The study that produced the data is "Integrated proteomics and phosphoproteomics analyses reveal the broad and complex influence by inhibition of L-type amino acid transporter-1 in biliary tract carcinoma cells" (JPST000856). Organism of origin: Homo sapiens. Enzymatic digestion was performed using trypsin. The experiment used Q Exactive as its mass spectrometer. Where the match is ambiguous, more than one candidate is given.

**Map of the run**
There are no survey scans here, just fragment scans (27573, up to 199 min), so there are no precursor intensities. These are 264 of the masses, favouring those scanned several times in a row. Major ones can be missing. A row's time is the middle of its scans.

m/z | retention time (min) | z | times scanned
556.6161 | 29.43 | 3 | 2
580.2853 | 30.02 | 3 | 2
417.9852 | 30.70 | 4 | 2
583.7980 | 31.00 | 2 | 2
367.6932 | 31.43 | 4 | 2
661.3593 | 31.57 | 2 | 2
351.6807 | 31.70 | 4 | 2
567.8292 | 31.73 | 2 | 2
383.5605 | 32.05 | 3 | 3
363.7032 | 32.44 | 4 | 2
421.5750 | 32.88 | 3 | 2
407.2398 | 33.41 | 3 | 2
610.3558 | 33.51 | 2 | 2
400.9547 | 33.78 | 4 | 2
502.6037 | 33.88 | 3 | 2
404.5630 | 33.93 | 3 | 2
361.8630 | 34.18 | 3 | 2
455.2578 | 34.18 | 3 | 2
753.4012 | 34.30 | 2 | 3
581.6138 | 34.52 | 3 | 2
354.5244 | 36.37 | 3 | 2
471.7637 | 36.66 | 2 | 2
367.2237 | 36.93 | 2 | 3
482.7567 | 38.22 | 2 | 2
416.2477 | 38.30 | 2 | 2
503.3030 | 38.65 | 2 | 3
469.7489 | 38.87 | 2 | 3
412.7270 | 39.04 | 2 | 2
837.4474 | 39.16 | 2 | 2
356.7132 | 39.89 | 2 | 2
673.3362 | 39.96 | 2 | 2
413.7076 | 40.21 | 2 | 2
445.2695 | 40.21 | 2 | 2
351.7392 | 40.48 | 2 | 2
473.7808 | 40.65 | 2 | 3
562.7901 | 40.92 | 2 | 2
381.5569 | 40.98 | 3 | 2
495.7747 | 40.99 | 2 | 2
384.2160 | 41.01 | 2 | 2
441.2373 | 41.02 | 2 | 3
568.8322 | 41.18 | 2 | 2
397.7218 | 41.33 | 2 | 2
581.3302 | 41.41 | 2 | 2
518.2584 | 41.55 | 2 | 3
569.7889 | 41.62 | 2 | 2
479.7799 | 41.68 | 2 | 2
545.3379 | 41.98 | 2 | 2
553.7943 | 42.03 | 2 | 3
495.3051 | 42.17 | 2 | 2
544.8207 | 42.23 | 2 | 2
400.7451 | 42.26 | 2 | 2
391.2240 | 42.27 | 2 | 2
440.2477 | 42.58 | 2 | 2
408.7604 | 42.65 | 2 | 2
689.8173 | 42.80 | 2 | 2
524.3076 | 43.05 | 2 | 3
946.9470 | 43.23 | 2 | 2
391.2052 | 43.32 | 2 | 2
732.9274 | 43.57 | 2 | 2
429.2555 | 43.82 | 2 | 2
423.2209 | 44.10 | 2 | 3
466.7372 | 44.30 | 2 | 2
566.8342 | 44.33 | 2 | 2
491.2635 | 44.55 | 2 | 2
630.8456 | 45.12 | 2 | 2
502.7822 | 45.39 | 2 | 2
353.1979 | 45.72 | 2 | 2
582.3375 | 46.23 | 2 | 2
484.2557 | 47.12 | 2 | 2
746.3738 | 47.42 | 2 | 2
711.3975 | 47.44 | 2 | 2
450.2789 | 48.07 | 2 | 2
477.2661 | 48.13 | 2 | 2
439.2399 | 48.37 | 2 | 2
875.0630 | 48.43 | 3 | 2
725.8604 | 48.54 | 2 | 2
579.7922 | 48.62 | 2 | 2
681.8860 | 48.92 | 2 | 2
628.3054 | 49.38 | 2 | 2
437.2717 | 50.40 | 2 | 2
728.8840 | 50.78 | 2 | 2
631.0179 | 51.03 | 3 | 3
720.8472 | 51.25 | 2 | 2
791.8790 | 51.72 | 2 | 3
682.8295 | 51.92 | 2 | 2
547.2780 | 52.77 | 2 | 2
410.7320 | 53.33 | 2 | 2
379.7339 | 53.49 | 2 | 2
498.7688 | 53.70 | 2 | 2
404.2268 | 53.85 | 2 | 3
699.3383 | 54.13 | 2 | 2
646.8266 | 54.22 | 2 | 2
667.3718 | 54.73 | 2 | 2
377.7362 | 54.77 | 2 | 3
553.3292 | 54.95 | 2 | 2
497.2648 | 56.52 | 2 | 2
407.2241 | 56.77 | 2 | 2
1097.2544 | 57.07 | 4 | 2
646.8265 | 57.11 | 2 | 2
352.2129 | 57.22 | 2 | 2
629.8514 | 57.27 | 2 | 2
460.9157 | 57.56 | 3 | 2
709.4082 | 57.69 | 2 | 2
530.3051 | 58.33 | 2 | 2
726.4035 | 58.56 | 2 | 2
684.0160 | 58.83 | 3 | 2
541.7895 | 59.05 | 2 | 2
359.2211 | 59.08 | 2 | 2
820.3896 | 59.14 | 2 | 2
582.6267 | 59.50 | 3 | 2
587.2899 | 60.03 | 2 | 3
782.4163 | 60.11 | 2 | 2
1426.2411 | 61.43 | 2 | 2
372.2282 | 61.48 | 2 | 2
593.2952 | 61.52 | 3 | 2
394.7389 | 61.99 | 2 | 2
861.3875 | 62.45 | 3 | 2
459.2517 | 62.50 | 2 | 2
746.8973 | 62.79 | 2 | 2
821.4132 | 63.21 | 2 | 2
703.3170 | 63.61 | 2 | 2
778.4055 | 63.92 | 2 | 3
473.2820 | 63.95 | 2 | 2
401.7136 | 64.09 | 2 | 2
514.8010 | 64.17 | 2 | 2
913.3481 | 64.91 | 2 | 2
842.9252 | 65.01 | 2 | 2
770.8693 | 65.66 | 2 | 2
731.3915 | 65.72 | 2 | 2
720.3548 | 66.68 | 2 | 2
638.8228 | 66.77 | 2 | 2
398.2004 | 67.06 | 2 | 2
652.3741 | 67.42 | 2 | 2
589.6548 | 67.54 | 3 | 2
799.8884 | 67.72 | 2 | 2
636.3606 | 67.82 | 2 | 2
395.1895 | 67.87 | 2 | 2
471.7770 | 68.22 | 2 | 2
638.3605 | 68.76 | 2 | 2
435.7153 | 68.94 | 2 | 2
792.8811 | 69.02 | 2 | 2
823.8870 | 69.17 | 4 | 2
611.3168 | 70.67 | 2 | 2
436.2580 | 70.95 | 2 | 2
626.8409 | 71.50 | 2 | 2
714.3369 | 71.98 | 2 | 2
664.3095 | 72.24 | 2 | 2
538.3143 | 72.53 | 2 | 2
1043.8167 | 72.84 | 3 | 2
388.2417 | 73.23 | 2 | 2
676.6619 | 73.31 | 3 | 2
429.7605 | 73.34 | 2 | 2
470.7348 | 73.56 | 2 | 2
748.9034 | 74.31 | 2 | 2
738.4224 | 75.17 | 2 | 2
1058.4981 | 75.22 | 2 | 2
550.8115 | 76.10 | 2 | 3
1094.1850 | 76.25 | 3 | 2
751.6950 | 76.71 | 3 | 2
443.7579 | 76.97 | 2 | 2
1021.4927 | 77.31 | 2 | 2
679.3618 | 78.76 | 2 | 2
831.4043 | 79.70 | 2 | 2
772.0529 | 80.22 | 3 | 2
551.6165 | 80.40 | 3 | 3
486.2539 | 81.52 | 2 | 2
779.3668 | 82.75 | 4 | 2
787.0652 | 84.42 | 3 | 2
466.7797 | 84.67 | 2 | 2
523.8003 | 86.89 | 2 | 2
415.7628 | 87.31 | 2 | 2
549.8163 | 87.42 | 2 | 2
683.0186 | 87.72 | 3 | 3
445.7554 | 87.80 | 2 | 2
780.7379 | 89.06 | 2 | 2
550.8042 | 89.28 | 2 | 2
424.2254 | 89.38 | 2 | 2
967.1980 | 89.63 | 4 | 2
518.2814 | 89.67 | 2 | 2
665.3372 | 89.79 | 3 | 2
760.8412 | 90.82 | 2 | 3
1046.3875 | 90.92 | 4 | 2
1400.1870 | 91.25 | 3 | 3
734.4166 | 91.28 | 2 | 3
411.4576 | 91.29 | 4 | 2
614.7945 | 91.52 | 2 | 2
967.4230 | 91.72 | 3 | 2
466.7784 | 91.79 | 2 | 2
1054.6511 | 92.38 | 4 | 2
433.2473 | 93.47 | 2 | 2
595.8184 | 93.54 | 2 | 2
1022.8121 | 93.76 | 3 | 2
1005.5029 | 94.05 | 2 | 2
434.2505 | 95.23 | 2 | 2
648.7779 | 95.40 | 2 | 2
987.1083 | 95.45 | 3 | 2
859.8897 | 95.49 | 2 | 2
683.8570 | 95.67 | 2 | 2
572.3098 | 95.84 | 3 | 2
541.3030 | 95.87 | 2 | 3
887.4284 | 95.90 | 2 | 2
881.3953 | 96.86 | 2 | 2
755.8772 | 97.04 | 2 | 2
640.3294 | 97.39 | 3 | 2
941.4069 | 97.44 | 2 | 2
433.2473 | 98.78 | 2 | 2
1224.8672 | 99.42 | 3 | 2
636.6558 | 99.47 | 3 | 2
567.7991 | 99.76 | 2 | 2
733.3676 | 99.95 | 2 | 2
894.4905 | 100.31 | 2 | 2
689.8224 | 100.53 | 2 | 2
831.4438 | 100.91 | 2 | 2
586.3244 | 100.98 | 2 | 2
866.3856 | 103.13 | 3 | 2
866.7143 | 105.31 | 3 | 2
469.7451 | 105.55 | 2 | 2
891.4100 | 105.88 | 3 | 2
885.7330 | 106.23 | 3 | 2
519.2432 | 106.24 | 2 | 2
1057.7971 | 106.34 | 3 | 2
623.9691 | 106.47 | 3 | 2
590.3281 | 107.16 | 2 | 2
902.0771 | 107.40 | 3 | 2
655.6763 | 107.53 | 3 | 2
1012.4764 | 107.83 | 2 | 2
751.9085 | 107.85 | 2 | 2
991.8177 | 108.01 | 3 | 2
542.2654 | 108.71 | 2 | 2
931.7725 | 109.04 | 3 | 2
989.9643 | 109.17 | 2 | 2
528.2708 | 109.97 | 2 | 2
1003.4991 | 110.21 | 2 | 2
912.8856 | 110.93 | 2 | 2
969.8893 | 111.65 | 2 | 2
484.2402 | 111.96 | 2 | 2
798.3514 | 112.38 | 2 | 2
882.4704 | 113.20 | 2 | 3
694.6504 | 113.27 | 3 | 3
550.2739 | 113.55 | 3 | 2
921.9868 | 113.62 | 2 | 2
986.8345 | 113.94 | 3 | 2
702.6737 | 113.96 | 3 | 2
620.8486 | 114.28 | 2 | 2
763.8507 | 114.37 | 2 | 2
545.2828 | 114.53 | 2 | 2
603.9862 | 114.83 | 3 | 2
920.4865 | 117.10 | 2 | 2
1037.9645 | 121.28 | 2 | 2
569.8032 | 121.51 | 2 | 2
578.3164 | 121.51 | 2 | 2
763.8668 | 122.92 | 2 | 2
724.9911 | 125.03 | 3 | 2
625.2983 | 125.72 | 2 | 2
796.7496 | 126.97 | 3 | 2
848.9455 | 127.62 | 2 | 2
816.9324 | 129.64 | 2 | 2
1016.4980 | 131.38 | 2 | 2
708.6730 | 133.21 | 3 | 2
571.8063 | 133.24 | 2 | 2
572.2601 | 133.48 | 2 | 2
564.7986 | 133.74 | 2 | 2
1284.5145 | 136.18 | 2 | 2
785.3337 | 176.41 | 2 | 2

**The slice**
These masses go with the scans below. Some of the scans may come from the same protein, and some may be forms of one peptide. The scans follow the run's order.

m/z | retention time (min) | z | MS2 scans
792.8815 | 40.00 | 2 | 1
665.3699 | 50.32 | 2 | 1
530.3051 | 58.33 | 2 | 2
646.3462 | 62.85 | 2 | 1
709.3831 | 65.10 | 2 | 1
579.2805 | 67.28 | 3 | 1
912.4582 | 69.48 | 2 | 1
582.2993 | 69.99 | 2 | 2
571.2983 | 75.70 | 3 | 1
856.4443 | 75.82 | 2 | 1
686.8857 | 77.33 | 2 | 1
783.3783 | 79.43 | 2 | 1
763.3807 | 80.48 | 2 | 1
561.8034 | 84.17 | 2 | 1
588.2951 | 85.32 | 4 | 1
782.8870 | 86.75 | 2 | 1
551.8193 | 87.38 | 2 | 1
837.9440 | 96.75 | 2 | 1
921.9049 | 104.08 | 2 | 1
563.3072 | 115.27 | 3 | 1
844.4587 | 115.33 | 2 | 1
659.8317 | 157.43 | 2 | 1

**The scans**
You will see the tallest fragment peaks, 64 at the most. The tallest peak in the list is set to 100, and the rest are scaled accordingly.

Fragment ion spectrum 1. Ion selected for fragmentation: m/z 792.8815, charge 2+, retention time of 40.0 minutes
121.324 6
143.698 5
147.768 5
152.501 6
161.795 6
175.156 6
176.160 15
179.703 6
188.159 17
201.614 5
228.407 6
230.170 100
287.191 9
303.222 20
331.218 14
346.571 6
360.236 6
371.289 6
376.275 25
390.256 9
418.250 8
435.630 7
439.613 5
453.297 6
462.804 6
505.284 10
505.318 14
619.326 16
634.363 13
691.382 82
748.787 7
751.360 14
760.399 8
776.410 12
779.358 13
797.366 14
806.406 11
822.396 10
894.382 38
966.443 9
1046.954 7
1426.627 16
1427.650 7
Assignment: [+229.1629]-TSSNC[+57.0215]N[+0.9840]GEEK[+229.1629]
Conf.: 0.99
Source protein: Transcriptional regulator ATRX (ATRX, P46100)
Fragment matches:
376.275 → y1
505.318 → y2
634.363 → y3
691.382 → y4
806.406 → y5
966.443 → y6
331.218 → b1
418.250 → b2
505.284 → b3
619.326 → b4
779.358 → b5
894.382 → b6
303.222 → a1
390.256 → a2
751.360 → a5
230.170 → intact tag

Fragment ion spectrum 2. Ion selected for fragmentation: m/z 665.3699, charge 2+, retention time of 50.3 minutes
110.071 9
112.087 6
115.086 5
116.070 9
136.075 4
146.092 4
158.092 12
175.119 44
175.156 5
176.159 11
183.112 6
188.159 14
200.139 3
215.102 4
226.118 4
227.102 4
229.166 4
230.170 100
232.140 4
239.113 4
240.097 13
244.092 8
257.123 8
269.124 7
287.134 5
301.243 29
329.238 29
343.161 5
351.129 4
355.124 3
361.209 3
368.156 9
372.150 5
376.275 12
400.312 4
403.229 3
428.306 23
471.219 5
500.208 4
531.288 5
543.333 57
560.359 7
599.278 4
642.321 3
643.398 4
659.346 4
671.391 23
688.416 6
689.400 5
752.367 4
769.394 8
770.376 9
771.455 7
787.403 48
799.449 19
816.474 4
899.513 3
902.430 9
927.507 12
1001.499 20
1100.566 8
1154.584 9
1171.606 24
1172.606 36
Assignment: [+229.1629]-VVDQQQVER
Conf.: 0.99
Source protein: Transcriptional regulator ATRX (ATRX, P46100)
Fragment matches:
175.119 → y1
403.229 → y3
531.288 → y4
659.346 → y5
787.403 → y6
902.430 → y7
1001.499 → y8
329.238 → b1
428.306 → b2
543.333 → b3
671.391 → b4
799.449 → b5
927.507 → b6
158.092 → y1-NH3
287.134 → y2-NH3
642.321 → y5-NH3
769.394 → y6-H2O
770.376 → y6-NH3
301.243 → a1
400.312 → a2
643.398 → a4
771.455 → a5
899.513 → a6
215.102 → internal VD
244.092 → internal DQ
257.123 → internal QQ
343.161 → internal VDQ
372.150 → internal DQQ
471.219 → internal VDQQ
500.208 → internal DQQQ
112.087 → immonium R-NH3
230.170 → intact tag

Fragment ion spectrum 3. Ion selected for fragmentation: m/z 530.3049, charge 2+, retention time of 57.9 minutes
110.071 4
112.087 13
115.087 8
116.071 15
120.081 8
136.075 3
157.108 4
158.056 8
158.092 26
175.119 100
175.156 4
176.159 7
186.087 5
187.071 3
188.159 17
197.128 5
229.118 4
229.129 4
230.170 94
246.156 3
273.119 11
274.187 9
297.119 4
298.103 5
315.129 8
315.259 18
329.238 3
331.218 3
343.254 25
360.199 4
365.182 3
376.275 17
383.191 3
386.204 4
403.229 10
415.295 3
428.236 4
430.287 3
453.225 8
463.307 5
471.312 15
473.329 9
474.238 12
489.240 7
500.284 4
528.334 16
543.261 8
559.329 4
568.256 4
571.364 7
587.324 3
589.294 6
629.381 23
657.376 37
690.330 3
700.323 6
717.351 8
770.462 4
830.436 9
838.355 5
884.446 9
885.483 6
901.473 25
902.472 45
Assignment: [+229.1629]-LQGEIDR
Conf.: 0.80
Runners-up: [+229.1629]-LQGELDR (0.20)
Source protein: CCR4-NOT transcription complex subunit 3 (CNOT3, O75175) (or a close relative)
Fragment matches for the leading candidate:
175.119 → y1
403.229 → y3
589.294 → y5
717.351 → y6
343.254 → b1
471.312 → b2
528.334 → b3
657.376 → b4
770.462 → b5
885.483 → b6
157.108 → y1-H2O
158.092 → y1-NH3
273.119 → y2-NH3
386.204 → y3-NH3
700.323 → y6-NH3
315.259 → a1
629.381 → a4
297.119 → internal QGE-H2O
315.129 → internal QGE
112.087 → immonium R-NH3
230.170 → intact tag

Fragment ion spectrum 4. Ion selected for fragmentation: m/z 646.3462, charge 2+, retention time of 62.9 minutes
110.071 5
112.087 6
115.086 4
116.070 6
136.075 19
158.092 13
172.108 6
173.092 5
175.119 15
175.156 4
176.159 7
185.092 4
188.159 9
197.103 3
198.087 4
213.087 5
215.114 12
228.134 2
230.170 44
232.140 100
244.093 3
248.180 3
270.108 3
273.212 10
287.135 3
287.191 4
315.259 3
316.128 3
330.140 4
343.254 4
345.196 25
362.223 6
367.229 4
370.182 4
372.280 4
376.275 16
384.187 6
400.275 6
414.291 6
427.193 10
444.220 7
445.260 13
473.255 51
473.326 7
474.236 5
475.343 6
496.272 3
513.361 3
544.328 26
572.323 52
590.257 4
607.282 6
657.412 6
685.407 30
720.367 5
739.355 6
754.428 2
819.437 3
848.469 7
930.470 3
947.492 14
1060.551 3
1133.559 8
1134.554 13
Assignment: [+229.1629]-DQVIYPDGR
Conf.: 0.99
Source protein: ATP-binding cassette sub-family D member 3 (ABCD3, P28288)
Fragment matches:
175.119 → y1
232.140 → y2
444.220 → y4
607.282 → y5
720.367 → y6
819.437 → y7
947.492 → y8
345.196 → b1
473.255 → b2
572.323 → b3
685.407 → b4
848.469 → b5
1060.551 → b7
158.092 → y1-NH3
215.114 → y2-NH3
330.140 → y3-NH3
427.193 → y4-NH3
590.257 → y5-NH3
930.470 → y8-NH3
445.260 → a2
544.328 → a3
657.412 → a4
185.092 → internal PD-CO
213.087 → internal PD
228.134 → internal QV
270.108 → internal PDG
112.087 → immonium R-NH3
136.075 → immonium Y
230.170 → intact tag

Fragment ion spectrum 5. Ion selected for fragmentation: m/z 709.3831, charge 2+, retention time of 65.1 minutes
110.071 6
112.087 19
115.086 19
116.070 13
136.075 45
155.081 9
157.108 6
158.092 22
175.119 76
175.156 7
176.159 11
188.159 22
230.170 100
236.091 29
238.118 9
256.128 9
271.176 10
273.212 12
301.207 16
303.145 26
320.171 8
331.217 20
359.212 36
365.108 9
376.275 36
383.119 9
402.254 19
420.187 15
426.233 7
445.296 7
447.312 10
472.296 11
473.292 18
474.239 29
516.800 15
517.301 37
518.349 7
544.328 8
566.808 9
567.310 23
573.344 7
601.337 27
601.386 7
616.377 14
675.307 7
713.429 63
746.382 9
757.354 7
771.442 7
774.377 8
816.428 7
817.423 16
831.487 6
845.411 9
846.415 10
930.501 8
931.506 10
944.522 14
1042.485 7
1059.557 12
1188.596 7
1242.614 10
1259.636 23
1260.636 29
Assignment: [+229.1629]-EDGPEGLDK[+229.1629]
Conf.: 0.75
Runners-up: something else (0.25)
Source protein: Transcriptional enhancer factor TEF-5 (TEAD3, Q99594), if the peptide is right
Fragment matches:
376.275 → y1
944.522 → y7
1059.557 → y8
359.212 → b1
474.239 → b2
757.354 → b5
1042.485 → b8
473.292 → y2-H2O
331.217 → a1
230.170 → intact tag

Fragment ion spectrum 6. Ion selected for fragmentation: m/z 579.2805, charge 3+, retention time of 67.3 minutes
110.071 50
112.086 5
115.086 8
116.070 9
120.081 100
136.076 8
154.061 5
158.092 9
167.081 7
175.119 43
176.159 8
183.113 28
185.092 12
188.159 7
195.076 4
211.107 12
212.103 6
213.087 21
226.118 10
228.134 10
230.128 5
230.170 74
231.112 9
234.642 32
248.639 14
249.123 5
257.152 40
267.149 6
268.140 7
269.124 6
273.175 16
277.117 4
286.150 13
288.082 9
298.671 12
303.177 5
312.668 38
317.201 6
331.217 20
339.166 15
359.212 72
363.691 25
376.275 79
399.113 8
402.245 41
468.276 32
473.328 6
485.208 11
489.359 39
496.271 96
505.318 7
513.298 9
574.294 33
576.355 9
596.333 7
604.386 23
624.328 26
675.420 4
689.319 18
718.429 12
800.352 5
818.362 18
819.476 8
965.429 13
Assignment: [+229.1629]-EHQFFEDGDVQR
Conf.: 0.99
Source protein: Zinc finger protein 511 (ZNF511, Q8NB15)
Fragment matches:
175.119 → y1
303.177 → y2
402.245 → y3
574.294 → y5
689.319 → y6
818.362 → y7
965.429 → y8
359.212 → b1
496.271 → b2
248.639 → b2^2+
624.328 → b3
312.668 → b3^2+
158.092 → y1-NH3
286.150 → y2-NH3
800.352 → y7-H2O
331.217 → a1
468.276 → a2
596.333 → a3
228.134 → internal VQ
249.123 → internal FE-CO
277.117 → internal FE
288.082 → internal DGD
110.071 → immonium H
112.086 → immonium R-NH3
120.081 → immonium F
230.170 → intact tag

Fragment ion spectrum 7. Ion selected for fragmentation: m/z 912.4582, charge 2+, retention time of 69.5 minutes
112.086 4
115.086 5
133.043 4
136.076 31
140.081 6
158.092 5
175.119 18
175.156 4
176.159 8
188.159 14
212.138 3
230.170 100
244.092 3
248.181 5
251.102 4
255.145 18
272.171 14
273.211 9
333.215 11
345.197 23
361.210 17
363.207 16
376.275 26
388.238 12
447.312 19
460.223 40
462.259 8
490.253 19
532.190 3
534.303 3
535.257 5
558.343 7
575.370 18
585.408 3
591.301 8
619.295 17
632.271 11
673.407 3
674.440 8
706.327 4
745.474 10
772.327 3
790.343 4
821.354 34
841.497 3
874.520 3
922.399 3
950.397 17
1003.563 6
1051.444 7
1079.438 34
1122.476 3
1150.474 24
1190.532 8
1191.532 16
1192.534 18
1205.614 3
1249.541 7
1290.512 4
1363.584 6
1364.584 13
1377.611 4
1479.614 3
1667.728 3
Assignment: [+229.1629]-MEESDEEAVQAK[+229.1629]
Conf.: 0.99
Source protein: Lysine-specific demethylase 2A (KDM2A, Q9Y2K7)
Fragment matches:
376.275 → y1
447.312 → y2
575.370 → y3
674.440 → y4
745.474 → y5
874.520 → y6
1003.563 → y7
1205.614 → y9
361.210 → b1
490.253 → b2
619.295 → b3
706.327 → b4
821.354 → b5
950.397 → b6
1079.438 → b7
1150.474 → b8
1249.541 → b9
1377.611 → b10
558.343 → y3-NH3
333.215 → a1
462.259 → a2
591.301 → a3
922.399 → a6
1051.444 → a7
1122.476 → a8
230.170 → intact tag

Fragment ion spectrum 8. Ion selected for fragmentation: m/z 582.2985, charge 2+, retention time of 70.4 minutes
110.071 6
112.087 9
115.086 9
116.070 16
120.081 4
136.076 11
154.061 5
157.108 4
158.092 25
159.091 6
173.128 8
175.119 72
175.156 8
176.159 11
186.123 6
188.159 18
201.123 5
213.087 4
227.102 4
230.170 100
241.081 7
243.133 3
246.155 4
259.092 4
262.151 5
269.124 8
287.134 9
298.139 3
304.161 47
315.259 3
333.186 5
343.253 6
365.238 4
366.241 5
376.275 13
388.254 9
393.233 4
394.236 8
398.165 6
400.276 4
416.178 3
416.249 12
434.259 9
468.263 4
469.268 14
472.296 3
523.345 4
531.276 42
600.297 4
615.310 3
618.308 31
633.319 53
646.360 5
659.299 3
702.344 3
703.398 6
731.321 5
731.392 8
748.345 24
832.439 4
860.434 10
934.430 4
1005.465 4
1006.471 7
Assignment: [+229.1629]-WN[+0.9840]SIEER
Conf.: 0.99
Source protein: E3 ubiquitin-protein ligase CHIP (STUB1, Q9UNE7)
Fragment matches:
175.119 → y1
304.161 → y2
633.319 → y5
748.345 → y6
416.249 → b1
531.276 → b2
618.308 → b3
731.392 → b4
860.434 → b5
157.108 → y1-H2O
158.092 → y1-NH3
287.134 → y2-NH3
416.178 → y3-NH3
615.310 → y5-H2O
731.321 → y6-NH3
600.297 → b3-H2O
388.254 → a1
703.398 → a4
832.439 → a5
173.128 → internal SI-CO
201.123 → internal SI
241.081 → internal EE-H2O
243.133 → internal IE
259.092 → internal EE
112.087 → immonium R-NH3
159.091 → immonium W
230.170 → intact tag

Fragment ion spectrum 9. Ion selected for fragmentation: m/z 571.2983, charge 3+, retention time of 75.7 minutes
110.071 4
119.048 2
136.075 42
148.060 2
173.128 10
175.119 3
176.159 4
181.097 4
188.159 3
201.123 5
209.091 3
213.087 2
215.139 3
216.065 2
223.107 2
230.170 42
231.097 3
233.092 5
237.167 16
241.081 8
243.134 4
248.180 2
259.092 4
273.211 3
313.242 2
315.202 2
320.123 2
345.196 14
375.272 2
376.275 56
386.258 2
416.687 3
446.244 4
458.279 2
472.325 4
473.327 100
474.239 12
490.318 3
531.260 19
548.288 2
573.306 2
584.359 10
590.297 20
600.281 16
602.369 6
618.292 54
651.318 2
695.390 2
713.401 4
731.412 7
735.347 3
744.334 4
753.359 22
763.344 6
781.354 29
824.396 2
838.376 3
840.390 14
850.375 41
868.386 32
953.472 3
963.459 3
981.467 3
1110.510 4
Assignment: [+229.1629]-DEGSYSLEEPK[+229.1629]
Conf.: 0.99
Source protein: Syndecan-1 (SDC1, P18827)
Fragment matches:
376.275 → y1
473.327 → y2
237.167 → y2^2+
602.369 → y3
731.412 → y4
345.196 → b1
474.239 → b2
531.260 → b3
618.292 → b4
781.354 → b5
868.386 → b6
981.467 → b7
1110.510 → b8
584.359 → y3-H2O
713.401 → y4-H2O
600.281 → b4-H2O
763.344 → b5-H2O
850.375 → b6-H2O
963.459 → b7-H2O
446.244 → a2
590.297 → a4
753.359 → a5
840.390 → a6
953.472 → a7
173.128 → internal SL-CO
201.123 → internal SL
215.139 → internal LE-CO
231.097 → internal EE-CO
241.081 → internal EE-H2O
243.134 → internal LE
259.092 → internal EE
136.075 → immonium Y
230.170 → intact tag

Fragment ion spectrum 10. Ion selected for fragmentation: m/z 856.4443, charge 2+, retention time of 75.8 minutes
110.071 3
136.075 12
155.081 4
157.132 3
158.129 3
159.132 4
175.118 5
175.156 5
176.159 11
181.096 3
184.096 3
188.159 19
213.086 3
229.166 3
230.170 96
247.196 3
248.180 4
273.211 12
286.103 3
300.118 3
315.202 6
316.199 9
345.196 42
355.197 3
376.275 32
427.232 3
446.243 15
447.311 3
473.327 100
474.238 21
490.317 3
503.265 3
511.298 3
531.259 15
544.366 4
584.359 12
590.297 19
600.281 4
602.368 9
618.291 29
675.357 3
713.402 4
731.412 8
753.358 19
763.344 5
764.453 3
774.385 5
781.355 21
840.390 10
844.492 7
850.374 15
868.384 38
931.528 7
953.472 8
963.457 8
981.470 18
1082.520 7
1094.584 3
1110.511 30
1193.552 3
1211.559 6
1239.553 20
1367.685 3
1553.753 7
The same neutral mass as scan 9, in a different charge state and at about the same time. Shared peaks include scan 9's b5, b6, b7, b8, y1, y2, y3 and y4.
Assignment: [+229.1629]-DEGSYSLEEPK[+229.1629]
Conf.: 0.99
Source protein: Syndecan-1 (SDC1, P18827)
Fragment matches:
376.275 → y1
473.327 → y2
602.368 → y3
731.412 → y4
844.492 → y5
931.528 → y6
1094.584 → y7
1367.685 → y10
345.196 → b1
474.238 → b2
531.259 → b3
618.291 → b4
781.355 → b5
868.384 → b6
981.470 → b7
1110.511 → b8
1239.553 → b9
584.359 → y3-H2O
713.402 → y4-H2O
600.281 → b4-H2O
763.344 → b5-H2O
850.374 → b6-H2O
963.457 → b7-H2O
446.243 → a2
503.265 → a3
590.297 → a4
753.358 → a5
840.390 → a6
953.472 → a7
1082.520 → a8
1211.559 → a9
136.075 → immonium Y
230.170 → intact tag

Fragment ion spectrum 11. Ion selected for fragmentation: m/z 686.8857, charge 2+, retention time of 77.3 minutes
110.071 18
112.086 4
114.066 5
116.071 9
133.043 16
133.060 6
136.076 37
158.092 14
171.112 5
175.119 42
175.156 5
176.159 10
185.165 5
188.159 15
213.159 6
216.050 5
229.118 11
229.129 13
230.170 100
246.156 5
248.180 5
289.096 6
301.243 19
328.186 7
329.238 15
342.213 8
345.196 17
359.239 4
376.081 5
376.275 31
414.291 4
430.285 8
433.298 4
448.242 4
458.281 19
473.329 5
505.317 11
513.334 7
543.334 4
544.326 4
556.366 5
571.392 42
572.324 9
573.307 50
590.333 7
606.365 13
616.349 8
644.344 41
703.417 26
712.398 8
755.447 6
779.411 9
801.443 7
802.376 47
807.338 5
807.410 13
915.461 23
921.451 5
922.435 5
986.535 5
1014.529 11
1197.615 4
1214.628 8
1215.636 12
Assignment: [+229.1629]-VENN[+0.9840]DLVIAR
Conf.: 0.55
Runners-up: [+229.1629]-VEN[+0.9840]NDLVIAR (0.35)
Source protein: Protein PALS2 (PALS2, Q9NZW5)
Fragment matches for the leading candidate:
175.119 → y1
246.156 → y2
359.239 → y3
571.392 → y5
801.443 → y7
329.238 → b1
458.281 → b2
572.324 → b3
802.376 → b5
915.461 → b6
1014.529 → b7
158.092 → y1-NH3
229.129 → y2-NH3
342.213 → y3-NH3
301.243 → a1
430.285 → a2
544.326 → a3
986.535 → a7
328.186 → internal DLV
112.086 → immonium R-NH3
230.170 → intact tag

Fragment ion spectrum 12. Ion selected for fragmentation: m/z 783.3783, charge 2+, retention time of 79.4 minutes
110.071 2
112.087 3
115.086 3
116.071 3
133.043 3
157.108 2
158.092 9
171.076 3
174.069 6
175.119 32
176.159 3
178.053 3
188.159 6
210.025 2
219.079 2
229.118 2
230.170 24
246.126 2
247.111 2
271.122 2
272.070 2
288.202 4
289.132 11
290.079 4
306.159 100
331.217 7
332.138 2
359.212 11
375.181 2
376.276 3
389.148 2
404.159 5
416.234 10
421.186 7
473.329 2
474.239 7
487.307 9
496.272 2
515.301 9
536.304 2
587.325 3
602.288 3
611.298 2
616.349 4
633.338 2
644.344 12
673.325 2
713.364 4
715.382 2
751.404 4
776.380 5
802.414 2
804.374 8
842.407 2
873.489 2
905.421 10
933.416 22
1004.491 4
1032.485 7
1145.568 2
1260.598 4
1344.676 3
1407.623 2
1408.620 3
Assignment: [+229.1629]-EGVEC[+57.0215]EVIN[+0.9840]MR
Conf.: 0.99
Source protein: Pyruvate dehydrogenase E1 component subunit beta, mitochondrial (PDHB, P11177)
Fragment matches:
175.119 → y1
306.159 → y2
421.186 → y3
633.338 → y5
359.212 → b1
416.234 → b2
515.301 → b3
644.344 → b4
804.374 → b5
933.416 → b6
1032.485 → b7
1145.568 → b8
1260.598 → b9
157.108 → y1-H2O
158.092 → y1-NH3
289.132 → y2-NH3
404.159 → y3-NH3
331.217 → a1
487.307 → a3
616.349 → a4
776.380 → a5
905.421 → a6
1004.491 → a7
229.118 → internal VE
272.070 → internal EC[+57.0215]-H2O
290.079 → internal EC[+57.0215]
389.148 → internal VEC[+57.0215]
112.087 → immonium R-NH3
133.043 → immonium C(cam)
230.170 → intact tag

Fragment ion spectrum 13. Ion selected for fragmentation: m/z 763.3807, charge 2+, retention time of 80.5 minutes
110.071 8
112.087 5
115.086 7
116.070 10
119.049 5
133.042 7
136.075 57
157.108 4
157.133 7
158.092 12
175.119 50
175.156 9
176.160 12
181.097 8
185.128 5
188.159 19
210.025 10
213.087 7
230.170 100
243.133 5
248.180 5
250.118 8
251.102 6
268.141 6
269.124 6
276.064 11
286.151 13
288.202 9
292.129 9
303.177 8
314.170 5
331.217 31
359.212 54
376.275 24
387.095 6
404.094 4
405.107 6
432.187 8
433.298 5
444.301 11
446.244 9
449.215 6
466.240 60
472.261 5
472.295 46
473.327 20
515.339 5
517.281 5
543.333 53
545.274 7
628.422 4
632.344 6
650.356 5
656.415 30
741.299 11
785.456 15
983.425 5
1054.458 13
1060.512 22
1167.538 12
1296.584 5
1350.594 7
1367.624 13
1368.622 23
Assignment: [+229.1629]-ELALEC[+57.0215]DYQR
Conf.: 0.99
Source protein: Atypical kinase COQ8A, mitochondrial (COQ8A, Q8NI60)
Fragment matches:
175.119 → y1
303.177 → y2
466.240 → y3
741.299 → y5
983.425 → y7
1054.458 → y8
1167.538 → y9
359.212 → b1
472.295 → b2
543.333 → b3
656.415 → b4
785.456 → b5
1060.512 → b7
157.108 → y1-H2O
158.092 → y1-NH3
286.151 → y2-NH3
449.215 → y3-NH3
331.217 → a1
444.301 → a2
515.339 → a3
628.422 → a4
157.133 → internal LA-CO
185.128 → internal LA
243.133 → internal LE
276.064 → internal C[+57.0215]D
292.129 → internal YQ
314.170 → internal ALE
387.095 → internal EC[+57.0215]D-H2O
405.107 → internal EC[+57.0215]D
112.087 → immonium R-NH3
133.042 → immonium C(cam)
136.075 → immonium Y
230.170 → intact tag

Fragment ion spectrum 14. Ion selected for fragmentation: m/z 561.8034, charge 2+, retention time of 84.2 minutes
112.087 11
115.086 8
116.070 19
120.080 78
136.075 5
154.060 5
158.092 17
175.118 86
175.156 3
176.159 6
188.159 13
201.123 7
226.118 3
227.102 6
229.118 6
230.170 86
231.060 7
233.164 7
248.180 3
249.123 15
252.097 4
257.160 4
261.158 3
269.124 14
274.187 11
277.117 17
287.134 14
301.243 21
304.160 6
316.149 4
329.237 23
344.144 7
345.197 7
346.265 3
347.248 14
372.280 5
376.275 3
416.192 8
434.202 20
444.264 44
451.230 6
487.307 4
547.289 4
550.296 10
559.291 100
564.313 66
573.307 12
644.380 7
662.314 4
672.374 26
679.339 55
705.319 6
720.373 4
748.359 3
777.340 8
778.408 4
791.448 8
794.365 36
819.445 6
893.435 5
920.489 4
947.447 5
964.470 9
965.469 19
Assignment: [+229.1629]-DLN[+0.9840]FEVR
Conf.: 0.90
Source protein: ATP-binding cassette sub-family D member 3 (ABCD3, P28288)
Fragment matches:
175.118 → y1
274.187 → y2
550.296 → y4
778.408 → y6
345.197 → b1
573.307 → b3
720.373 → b4
158.092 → y1-NH3
257.160 → y2-NH3
112.087 → immonium R-NH3
120.080 → immonium F
230.170 → intact tag

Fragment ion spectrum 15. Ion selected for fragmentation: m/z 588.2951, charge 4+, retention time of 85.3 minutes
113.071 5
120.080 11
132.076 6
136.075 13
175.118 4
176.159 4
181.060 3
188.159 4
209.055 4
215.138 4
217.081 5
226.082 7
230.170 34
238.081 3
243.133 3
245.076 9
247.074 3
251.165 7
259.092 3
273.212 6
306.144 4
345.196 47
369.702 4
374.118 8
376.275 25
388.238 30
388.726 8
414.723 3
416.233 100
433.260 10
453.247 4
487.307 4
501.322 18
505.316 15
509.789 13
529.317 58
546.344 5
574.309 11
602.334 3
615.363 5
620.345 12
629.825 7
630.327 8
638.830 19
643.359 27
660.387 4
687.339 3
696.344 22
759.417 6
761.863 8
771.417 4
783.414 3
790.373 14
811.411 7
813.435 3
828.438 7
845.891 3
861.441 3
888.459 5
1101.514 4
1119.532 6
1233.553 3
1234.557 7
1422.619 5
Assignment: [+229.1629]-DAINQGMDEELERDEK[+229.1629]
Conf.: 0.99
Source protein: Pyruvate dehydrogenase E1 component subunit beta, mitochondrial (PDHB, P11177)
Fragment matches:
376.275 → y1
505.316 → y2
620.345 → y3
388.726 → y4^2+
453.247 → y5^2+
509.789 → y6^2+
574.309 → y7^2+
638.830 → y8^2+
696.344 → y9^2+
761.863 → y10^2+
790.373 → y11^2+
345.196 → b1
416.233 → b2
529.317 → b3
643.359 → b4
771.417 → b5
828.438 → b6
487.307 → y2-H2O
602.334 → y3-H2O
759.417 → y4-NH3
888.459 → y5-NH3
629.825 → y8-H2O^2+
687.339 → y9-H2O^2+
845.891 → y12-NH3^2+
811.411 → b6-NH3
388.238 → a2
501.322 → a3
615.363 → a4
215.138 → internal EL-CO
217.081 → internal DE-CO
243.133 → internal EL
245.076 → internal DE
247.074 → internal MD
259.092 → internal EE
374.118 → internal DEE
230.170 → intact tag
630.327 → y8-H2O^2+ isotope

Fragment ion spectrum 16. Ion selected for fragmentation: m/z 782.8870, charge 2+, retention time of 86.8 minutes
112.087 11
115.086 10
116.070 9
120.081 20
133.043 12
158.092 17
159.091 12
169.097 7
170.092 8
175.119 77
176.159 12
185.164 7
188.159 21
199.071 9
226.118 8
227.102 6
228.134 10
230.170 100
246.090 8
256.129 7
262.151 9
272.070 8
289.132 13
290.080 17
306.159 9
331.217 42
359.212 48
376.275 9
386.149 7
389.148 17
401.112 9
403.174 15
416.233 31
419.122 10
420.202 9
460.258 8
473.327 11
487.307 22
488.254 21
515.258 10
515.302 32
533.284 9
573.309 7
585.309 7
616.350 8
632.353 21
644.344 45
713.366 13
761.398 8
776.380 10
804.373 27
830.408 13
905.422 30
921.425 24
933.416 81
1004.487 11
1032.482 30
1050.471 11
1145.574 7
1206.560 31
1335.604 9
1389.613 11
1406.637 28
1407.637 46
Against scan 12, this peptide measures about 0.98 Da lighter. Shared peaks include scan 12's b3, b4, b5, b6, b7, b8, y1 and y2. Moved by the same mass: scan 12's y3 to 420.202, y5 to 632.353.
Assignment: [+229.1629]-EGVEC[+57.0215]EVINMR
Conf.: 0.99
Source protein: Pyruvate dehydrogenase E1 component subunit beta, mitochondrial (PDHB, P11177)
Fragment matches:
175.119 → y1
306.159 → y2
420.202 → y3
533.284 → y4
632.353 → y5
761.398 → y6
921.425 → y7
1050.471 → y8
1206.560 → y10
359.212 → b1
416.233 → b2
515.302 → b3
644.344 → b4
804.373 → b5
933.416 → b6
1032.482 → b7
1145.574 → b8
158.092 → y1-NH3
289.132 → y2-NH3
403.174 → y3-NH3
331.217 → a1
487.307 → a3
616.350 → a4
776.380 → a5
905.422 → a6
1004.487 → a7
228.134 → internal IN
246.090 → internal NM
272.070 → internal EC[+57.0215]-H2O
290.080 → internal EC[+57.0215]
389.148 → internal VEC[+57.0215]
401.112 → internal EC[+57.0215]E-H2O
419.122 → internal EC[+57.0215]E
112.087 → immonium R-NH3
133.043 → immonium C(cam)
230.170 → intact tag

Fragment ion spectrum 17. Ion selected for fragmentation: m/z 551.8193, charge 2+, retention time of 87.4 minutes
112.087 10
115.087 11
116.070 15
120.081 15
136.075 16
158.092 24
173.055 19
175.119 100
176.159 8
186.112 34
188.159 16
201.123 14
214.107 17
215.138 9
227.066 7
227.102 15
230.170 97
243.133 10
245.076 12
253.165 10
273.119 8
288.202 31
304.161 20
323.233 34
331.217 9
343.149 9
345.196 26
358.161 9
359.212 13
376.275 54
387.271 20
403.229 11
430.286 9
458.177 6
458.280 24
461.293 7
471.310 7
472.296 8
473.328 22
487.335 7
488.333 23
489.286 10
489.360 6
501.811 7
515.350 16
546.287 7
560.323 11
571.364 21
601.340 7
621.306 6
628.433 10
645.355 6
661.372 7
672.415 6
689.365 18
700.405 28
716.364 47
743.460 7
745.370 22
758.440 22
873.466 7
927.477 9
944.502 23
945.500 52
Assignment: [+229.1629]-DLLEIDR
Conf.: 0.60
Runners-up: something else (0.40)
Fragment matches:
175.119 → y1
403.229 → y3
645.355 → y5
758.440 → y6
345.196 → b1
458.280 → b2
571.364 → b3
700.405 → b4
158.092 → y1-NH3
273.119 → y2-NH3
430.286 → a2
672.415 → a4
358.161 → internal EID
112.087 → immonium R-NH3
230.170 → intact tag

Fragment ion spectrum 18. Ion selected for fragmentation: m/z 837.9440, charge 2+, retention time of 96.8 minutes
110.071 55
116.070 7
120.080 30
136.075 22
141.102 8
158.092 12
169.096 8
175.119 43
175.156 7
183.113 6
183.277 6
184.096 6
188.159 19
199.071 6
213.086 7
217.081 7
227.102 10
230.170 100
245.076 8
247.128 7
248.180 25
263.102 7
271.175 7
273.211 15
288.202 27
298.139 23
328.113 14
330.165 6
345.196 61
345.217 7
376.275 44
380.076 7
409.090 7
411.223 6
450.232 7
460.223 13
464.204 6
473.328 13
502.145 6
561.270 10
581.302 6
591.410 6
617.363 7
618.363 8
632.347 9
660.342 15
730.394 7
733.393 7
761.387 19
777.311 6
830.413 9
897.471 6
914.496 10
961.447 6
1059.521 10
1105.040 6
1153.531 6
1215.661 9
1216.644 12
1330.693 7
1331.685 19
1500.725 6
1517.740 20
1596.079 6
Assignment: [+229.1629]-N[+0.9840]DTVTPAELSELR
Conf.: 0.99
Source protein: Phosphatidylinositol 4-kinase alpha (PI4KA, P42356)
Fragment matches:
175.119 → y1
288.202 → y2
617.363 → y5
914.496 → y8
1215.661 → y11
1330.693 → y12
345.196 → b1
460.223 → b2
561.270 → b3
660.342 → b4
761.387 → b5
158.092 → y1-NH3
271.175 → y2-NH3
897.471 → y8-NH3
632.347 → a4
733.393 → a5
298.139 → internal PAE
330.165 → internal ELS
411.223 → internal PAEL
230.170 → intact tag

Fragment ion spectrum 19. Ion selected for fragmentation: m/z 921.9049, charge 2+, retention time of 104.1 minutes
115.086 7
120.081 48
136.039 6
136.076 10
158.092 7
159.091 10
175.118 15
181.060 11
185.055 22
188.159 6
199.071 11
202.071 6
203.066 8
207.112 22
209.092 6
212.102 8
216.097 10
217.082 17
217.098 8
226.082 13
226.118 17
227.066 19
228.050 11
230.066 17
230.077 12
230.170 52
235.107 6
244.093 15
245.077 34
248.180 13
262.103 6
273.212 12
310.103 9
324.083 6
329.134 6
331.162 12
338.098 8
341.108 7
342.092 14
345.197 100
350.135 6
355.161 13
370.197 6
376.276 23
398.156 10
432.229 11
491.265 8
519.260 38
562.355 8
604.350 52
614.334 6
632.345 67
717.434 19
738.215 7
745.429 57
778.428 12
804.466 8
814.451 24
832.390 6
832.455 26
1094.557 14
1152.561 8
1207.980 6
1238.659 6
Assignment: [+229.1629]-N[+0.9840]SSLLSFDNEDENE
Conf.: 0.99
Source protein: Uncharacterized protein KIAA1143 (KIAA1143, Q96AT1)
Fragment matches:
262.103 → y2
345.197 → b1
432.229 → b2
519.260 → b3
632.345 → b4
745.429 → b5
832.455 → b6
1094.557 → b8
244.093 → y2-H2O
245.077 → y2-NH3
614.334 → b4-H2O
814.451 → b6-H2O
491.265 → a3
604.350 → a4
717.434 → a5
804.466 → a6
207.112 → internal SF-CO
217.098 → internal SF-H2O
230.077 → internal DN
235.107 → internal SF
350.135 → internal SFD
120.081 → immonium F
230.170 → intact tag

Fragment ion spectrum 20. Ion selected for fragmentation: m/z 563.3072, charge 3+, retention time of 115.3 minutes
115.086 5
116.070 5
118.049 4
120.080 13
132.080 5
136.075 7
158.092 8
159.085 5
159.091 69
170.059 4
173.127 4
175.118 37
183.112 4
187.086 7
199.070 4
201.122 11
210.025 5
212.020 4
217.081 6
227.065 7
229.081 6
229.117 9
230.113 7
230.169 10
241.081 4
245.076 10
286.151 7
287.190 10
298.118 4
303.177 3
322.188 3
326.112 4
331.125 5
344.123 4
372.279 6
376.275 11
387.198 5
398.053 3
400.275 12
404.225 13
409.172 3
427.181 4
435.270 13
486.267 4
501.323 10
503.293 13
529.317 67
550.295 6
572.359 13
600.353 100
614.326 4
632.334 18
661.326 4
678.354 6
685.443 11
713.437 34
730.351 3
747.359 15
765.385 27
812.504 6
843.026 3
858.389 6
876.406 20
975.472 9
Assignment: [+229.1629]-GLEAIVEDEVTQR
Conf.: 0.99
Source protein: Glycerol-3-phosphate acyltransferase 3 (GPAT3, Q53EU6)
Fragment matches:
175.118 → y1
303.177 → y2
404.225 → y3
503.293 → y4
632.334 → y5
747.359 → y6
876.406 → y7
975.472 → y8
287.190 → b1
400.275 → b2
529.317 → b3
600.353 → b4
713.437 → b5
812.504 → b6
158.092 → y1-NH3
286.151 → y2-NH3
387.198 → y3-NH3
486.267 → y4-NH3
614.326 → y5-H2O
858.389 → y7-H2O
372.279 → a2
501.323 → a3
572.359 → a4
685.443 → a5
173.127 → internal VT-CO
183.112 → internal VT-H2O
201.122 → internal VT
217.081 → internal ED-CO
227.065 → internal ED-H2O
229.117 → internal VE
230.113 → internal TQ
245.076 → internal ED
230.169 → intact tag

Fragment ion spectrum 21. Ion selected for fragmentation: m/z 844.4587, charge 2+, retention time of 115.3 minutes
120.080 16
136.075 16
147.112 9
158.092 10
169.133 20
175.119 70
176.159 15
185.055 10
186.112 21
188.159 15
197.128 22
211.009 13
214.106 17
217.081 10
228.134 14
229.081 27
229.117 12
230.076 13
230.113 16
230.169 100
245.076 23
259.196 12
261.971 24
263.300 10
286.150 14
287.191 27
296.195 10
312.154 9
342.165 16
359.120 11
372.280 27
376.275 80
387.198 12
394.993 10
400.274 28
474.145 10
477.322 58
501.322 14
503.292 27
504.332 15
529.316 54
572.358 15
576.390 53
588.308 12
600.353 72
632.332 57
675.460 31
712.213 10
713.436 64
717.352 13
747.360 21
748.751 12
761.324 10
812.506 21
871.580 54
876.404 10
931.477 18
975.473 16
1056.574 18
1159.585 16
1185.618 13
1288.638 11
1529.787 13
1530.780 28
The same neutral mass as scan 20, in a different charge state and at about the same time. Shared peaks include that scan's b5, b6, y1, y4, y5, y6, y7 and y8.
Assignment: [+229.1629]-GLEAIVEDEVTQR
Conf.: 0.99
Source protein: Glycerol-3-phosphate acyltransferase 3 (GPAT3, Q53EU6)
Fragment matches:
175.119 → y1
503.292 → y4
632.332 → y5
747.360 → y6
876.404 → y7
975.473 → y8
1159.585 → y10
1288.638 → y11
287.191 → b1
400.274 → b2
529.316 → b3
600.353 → b4
713.436 → b5
812.506 → b6
1056.574 → b8
1185.618 → b9
158.092 → y1-NH3
286.150 → y2-NH3
387.198 → y3-NH3
259.196 → a1
372.280 → a2
501.322 → a3
572.358 → a4
217.081 → internal ED-CO
229.117 → internal VE
230.113 → internal TQ
245.076 → internal ED
230.169 → intact tag

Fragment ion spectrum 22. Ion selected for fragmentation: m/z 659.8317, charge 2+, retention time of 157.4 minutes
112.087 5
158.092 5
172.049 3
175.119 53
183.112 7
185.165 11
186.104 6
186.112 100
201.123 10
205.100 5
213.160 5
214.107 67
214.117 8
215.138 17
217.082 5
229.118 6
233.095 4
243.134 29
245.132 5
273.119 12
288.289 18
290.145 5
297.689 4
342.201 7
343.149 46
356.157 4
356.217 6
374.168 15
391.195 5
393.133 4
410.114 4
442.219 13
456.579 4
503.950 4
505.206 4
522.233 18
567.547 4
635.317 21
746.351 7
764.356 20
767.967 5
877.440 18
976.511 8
Assignment: unassigned

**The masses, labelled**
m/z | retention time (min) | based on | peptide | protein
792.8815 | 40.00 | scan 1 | [+229.1629]-TSSNC[+57.0215]N[+0.9840]GEEK[+229.1629] | ATRX
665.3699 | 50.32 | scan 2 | [+229.1629]-VVDQQQVER | ATRX
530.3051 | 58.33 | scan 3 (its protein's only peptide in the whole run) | [+229.1629]-LQGEIDR (I or L uncertain) | CNOT3 (or a close relative) (rests on one peptide)
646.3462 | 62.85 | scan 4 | [+229.1629]-DQVIYPDGR | ABCD3
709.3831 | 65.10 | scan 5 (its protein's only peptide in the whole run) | [+229.1629]-EDGPEGLDK[+229.1629] (uncertain) | TEAD3, if the peptide is right (rests on one peptide)
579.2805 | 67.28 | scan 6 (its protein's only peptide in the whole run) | [+229.1629]-EHQFFEDGDVQR | ZNF511 (rests on one peptide)
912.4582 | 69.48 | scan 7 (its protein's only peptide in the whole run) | [+229.1629]-MEESDEEAVQAK[+229.1629] | KDM2A (rests on one peptide)
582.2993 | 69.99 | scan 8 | [+229.1629]-WN[+0.9840]SIEER | STUB1
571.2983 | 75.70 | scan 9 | [+229.1629]-DEGSYSLEEPK[+229.1629] | SDC1
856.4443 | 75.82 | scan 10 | [+229.1629]-DEGSYSLEEPK[+229.1629] | SDC1
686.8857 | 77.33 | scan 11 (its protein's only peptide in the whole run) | [+229.1629]-VENN[+0.9840]DLVIAR (site uncertain) | PALS2 (rests on one peptide)
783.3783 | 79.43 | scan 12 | [+229.1629]-EGVEC[+57.0215]EVIN[+0.9840]MR | PDHB
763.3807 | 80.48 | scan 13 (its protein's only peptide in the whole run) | [+229.1629]-ELALEC[+57.0215]DYQR | COQ8A (rests on one peptide)
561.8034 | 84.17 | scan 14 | [+229.1629]-DLN[+0.9840]FEVR | ABCD3
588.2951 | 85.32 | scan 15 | [+229.1629]-DAINQGMDEELERDEK[+229.1629] | PDHB
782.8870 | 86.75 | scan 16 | [+229.1629]-EGVEC[+57.0215]EVINMR | PDHB
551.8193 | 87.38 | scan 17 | [+229.1629]-DLLEIDR (uncertain) | -
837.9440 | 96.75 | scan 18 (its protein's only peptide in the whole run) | [+229.1629]-N[+0.9840]DTVTPAELSELR | PI4KA (rests on one peptide)
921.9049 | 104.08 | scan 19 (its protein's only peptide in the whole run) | [+229.1629]-N[+0.9840]SSLLSFDNEDENE | KIAA1143 (rests on one peptide)
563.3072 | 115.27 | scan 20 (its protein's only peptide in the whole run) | [+229.1629]-GLEAIVEDEVTQR | GPAT3 (rests on one peptide)
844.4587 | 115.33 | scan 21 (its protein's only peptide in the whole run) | [+229.1629]-GLEAIVEDEVTQR | GPAT3 (rests on one peptide)
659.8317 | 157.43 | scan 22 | no label | -

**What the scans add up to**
- Scans 1 and 2: 2 peptides of Transcriptional regulator ATRX (ATRX, P46100). These scans cover residues 320-329 and 2189-2197 of its 2492 residues.
- Scans 4 and 14: 2 peptides of ATP-binding cassette sub-family D member 3 (ABCD3, P28288). These scans cover residues 458-464 and 521-529 of its 659 residues.
- Scans 12, 15 and 16: 2 peptides of Pyruvate dehydrogenase E1 component subunit beta, mitochondrial (PDHB, P11177). These scans cover residues 37-52 and 259-269 of its 359 residues.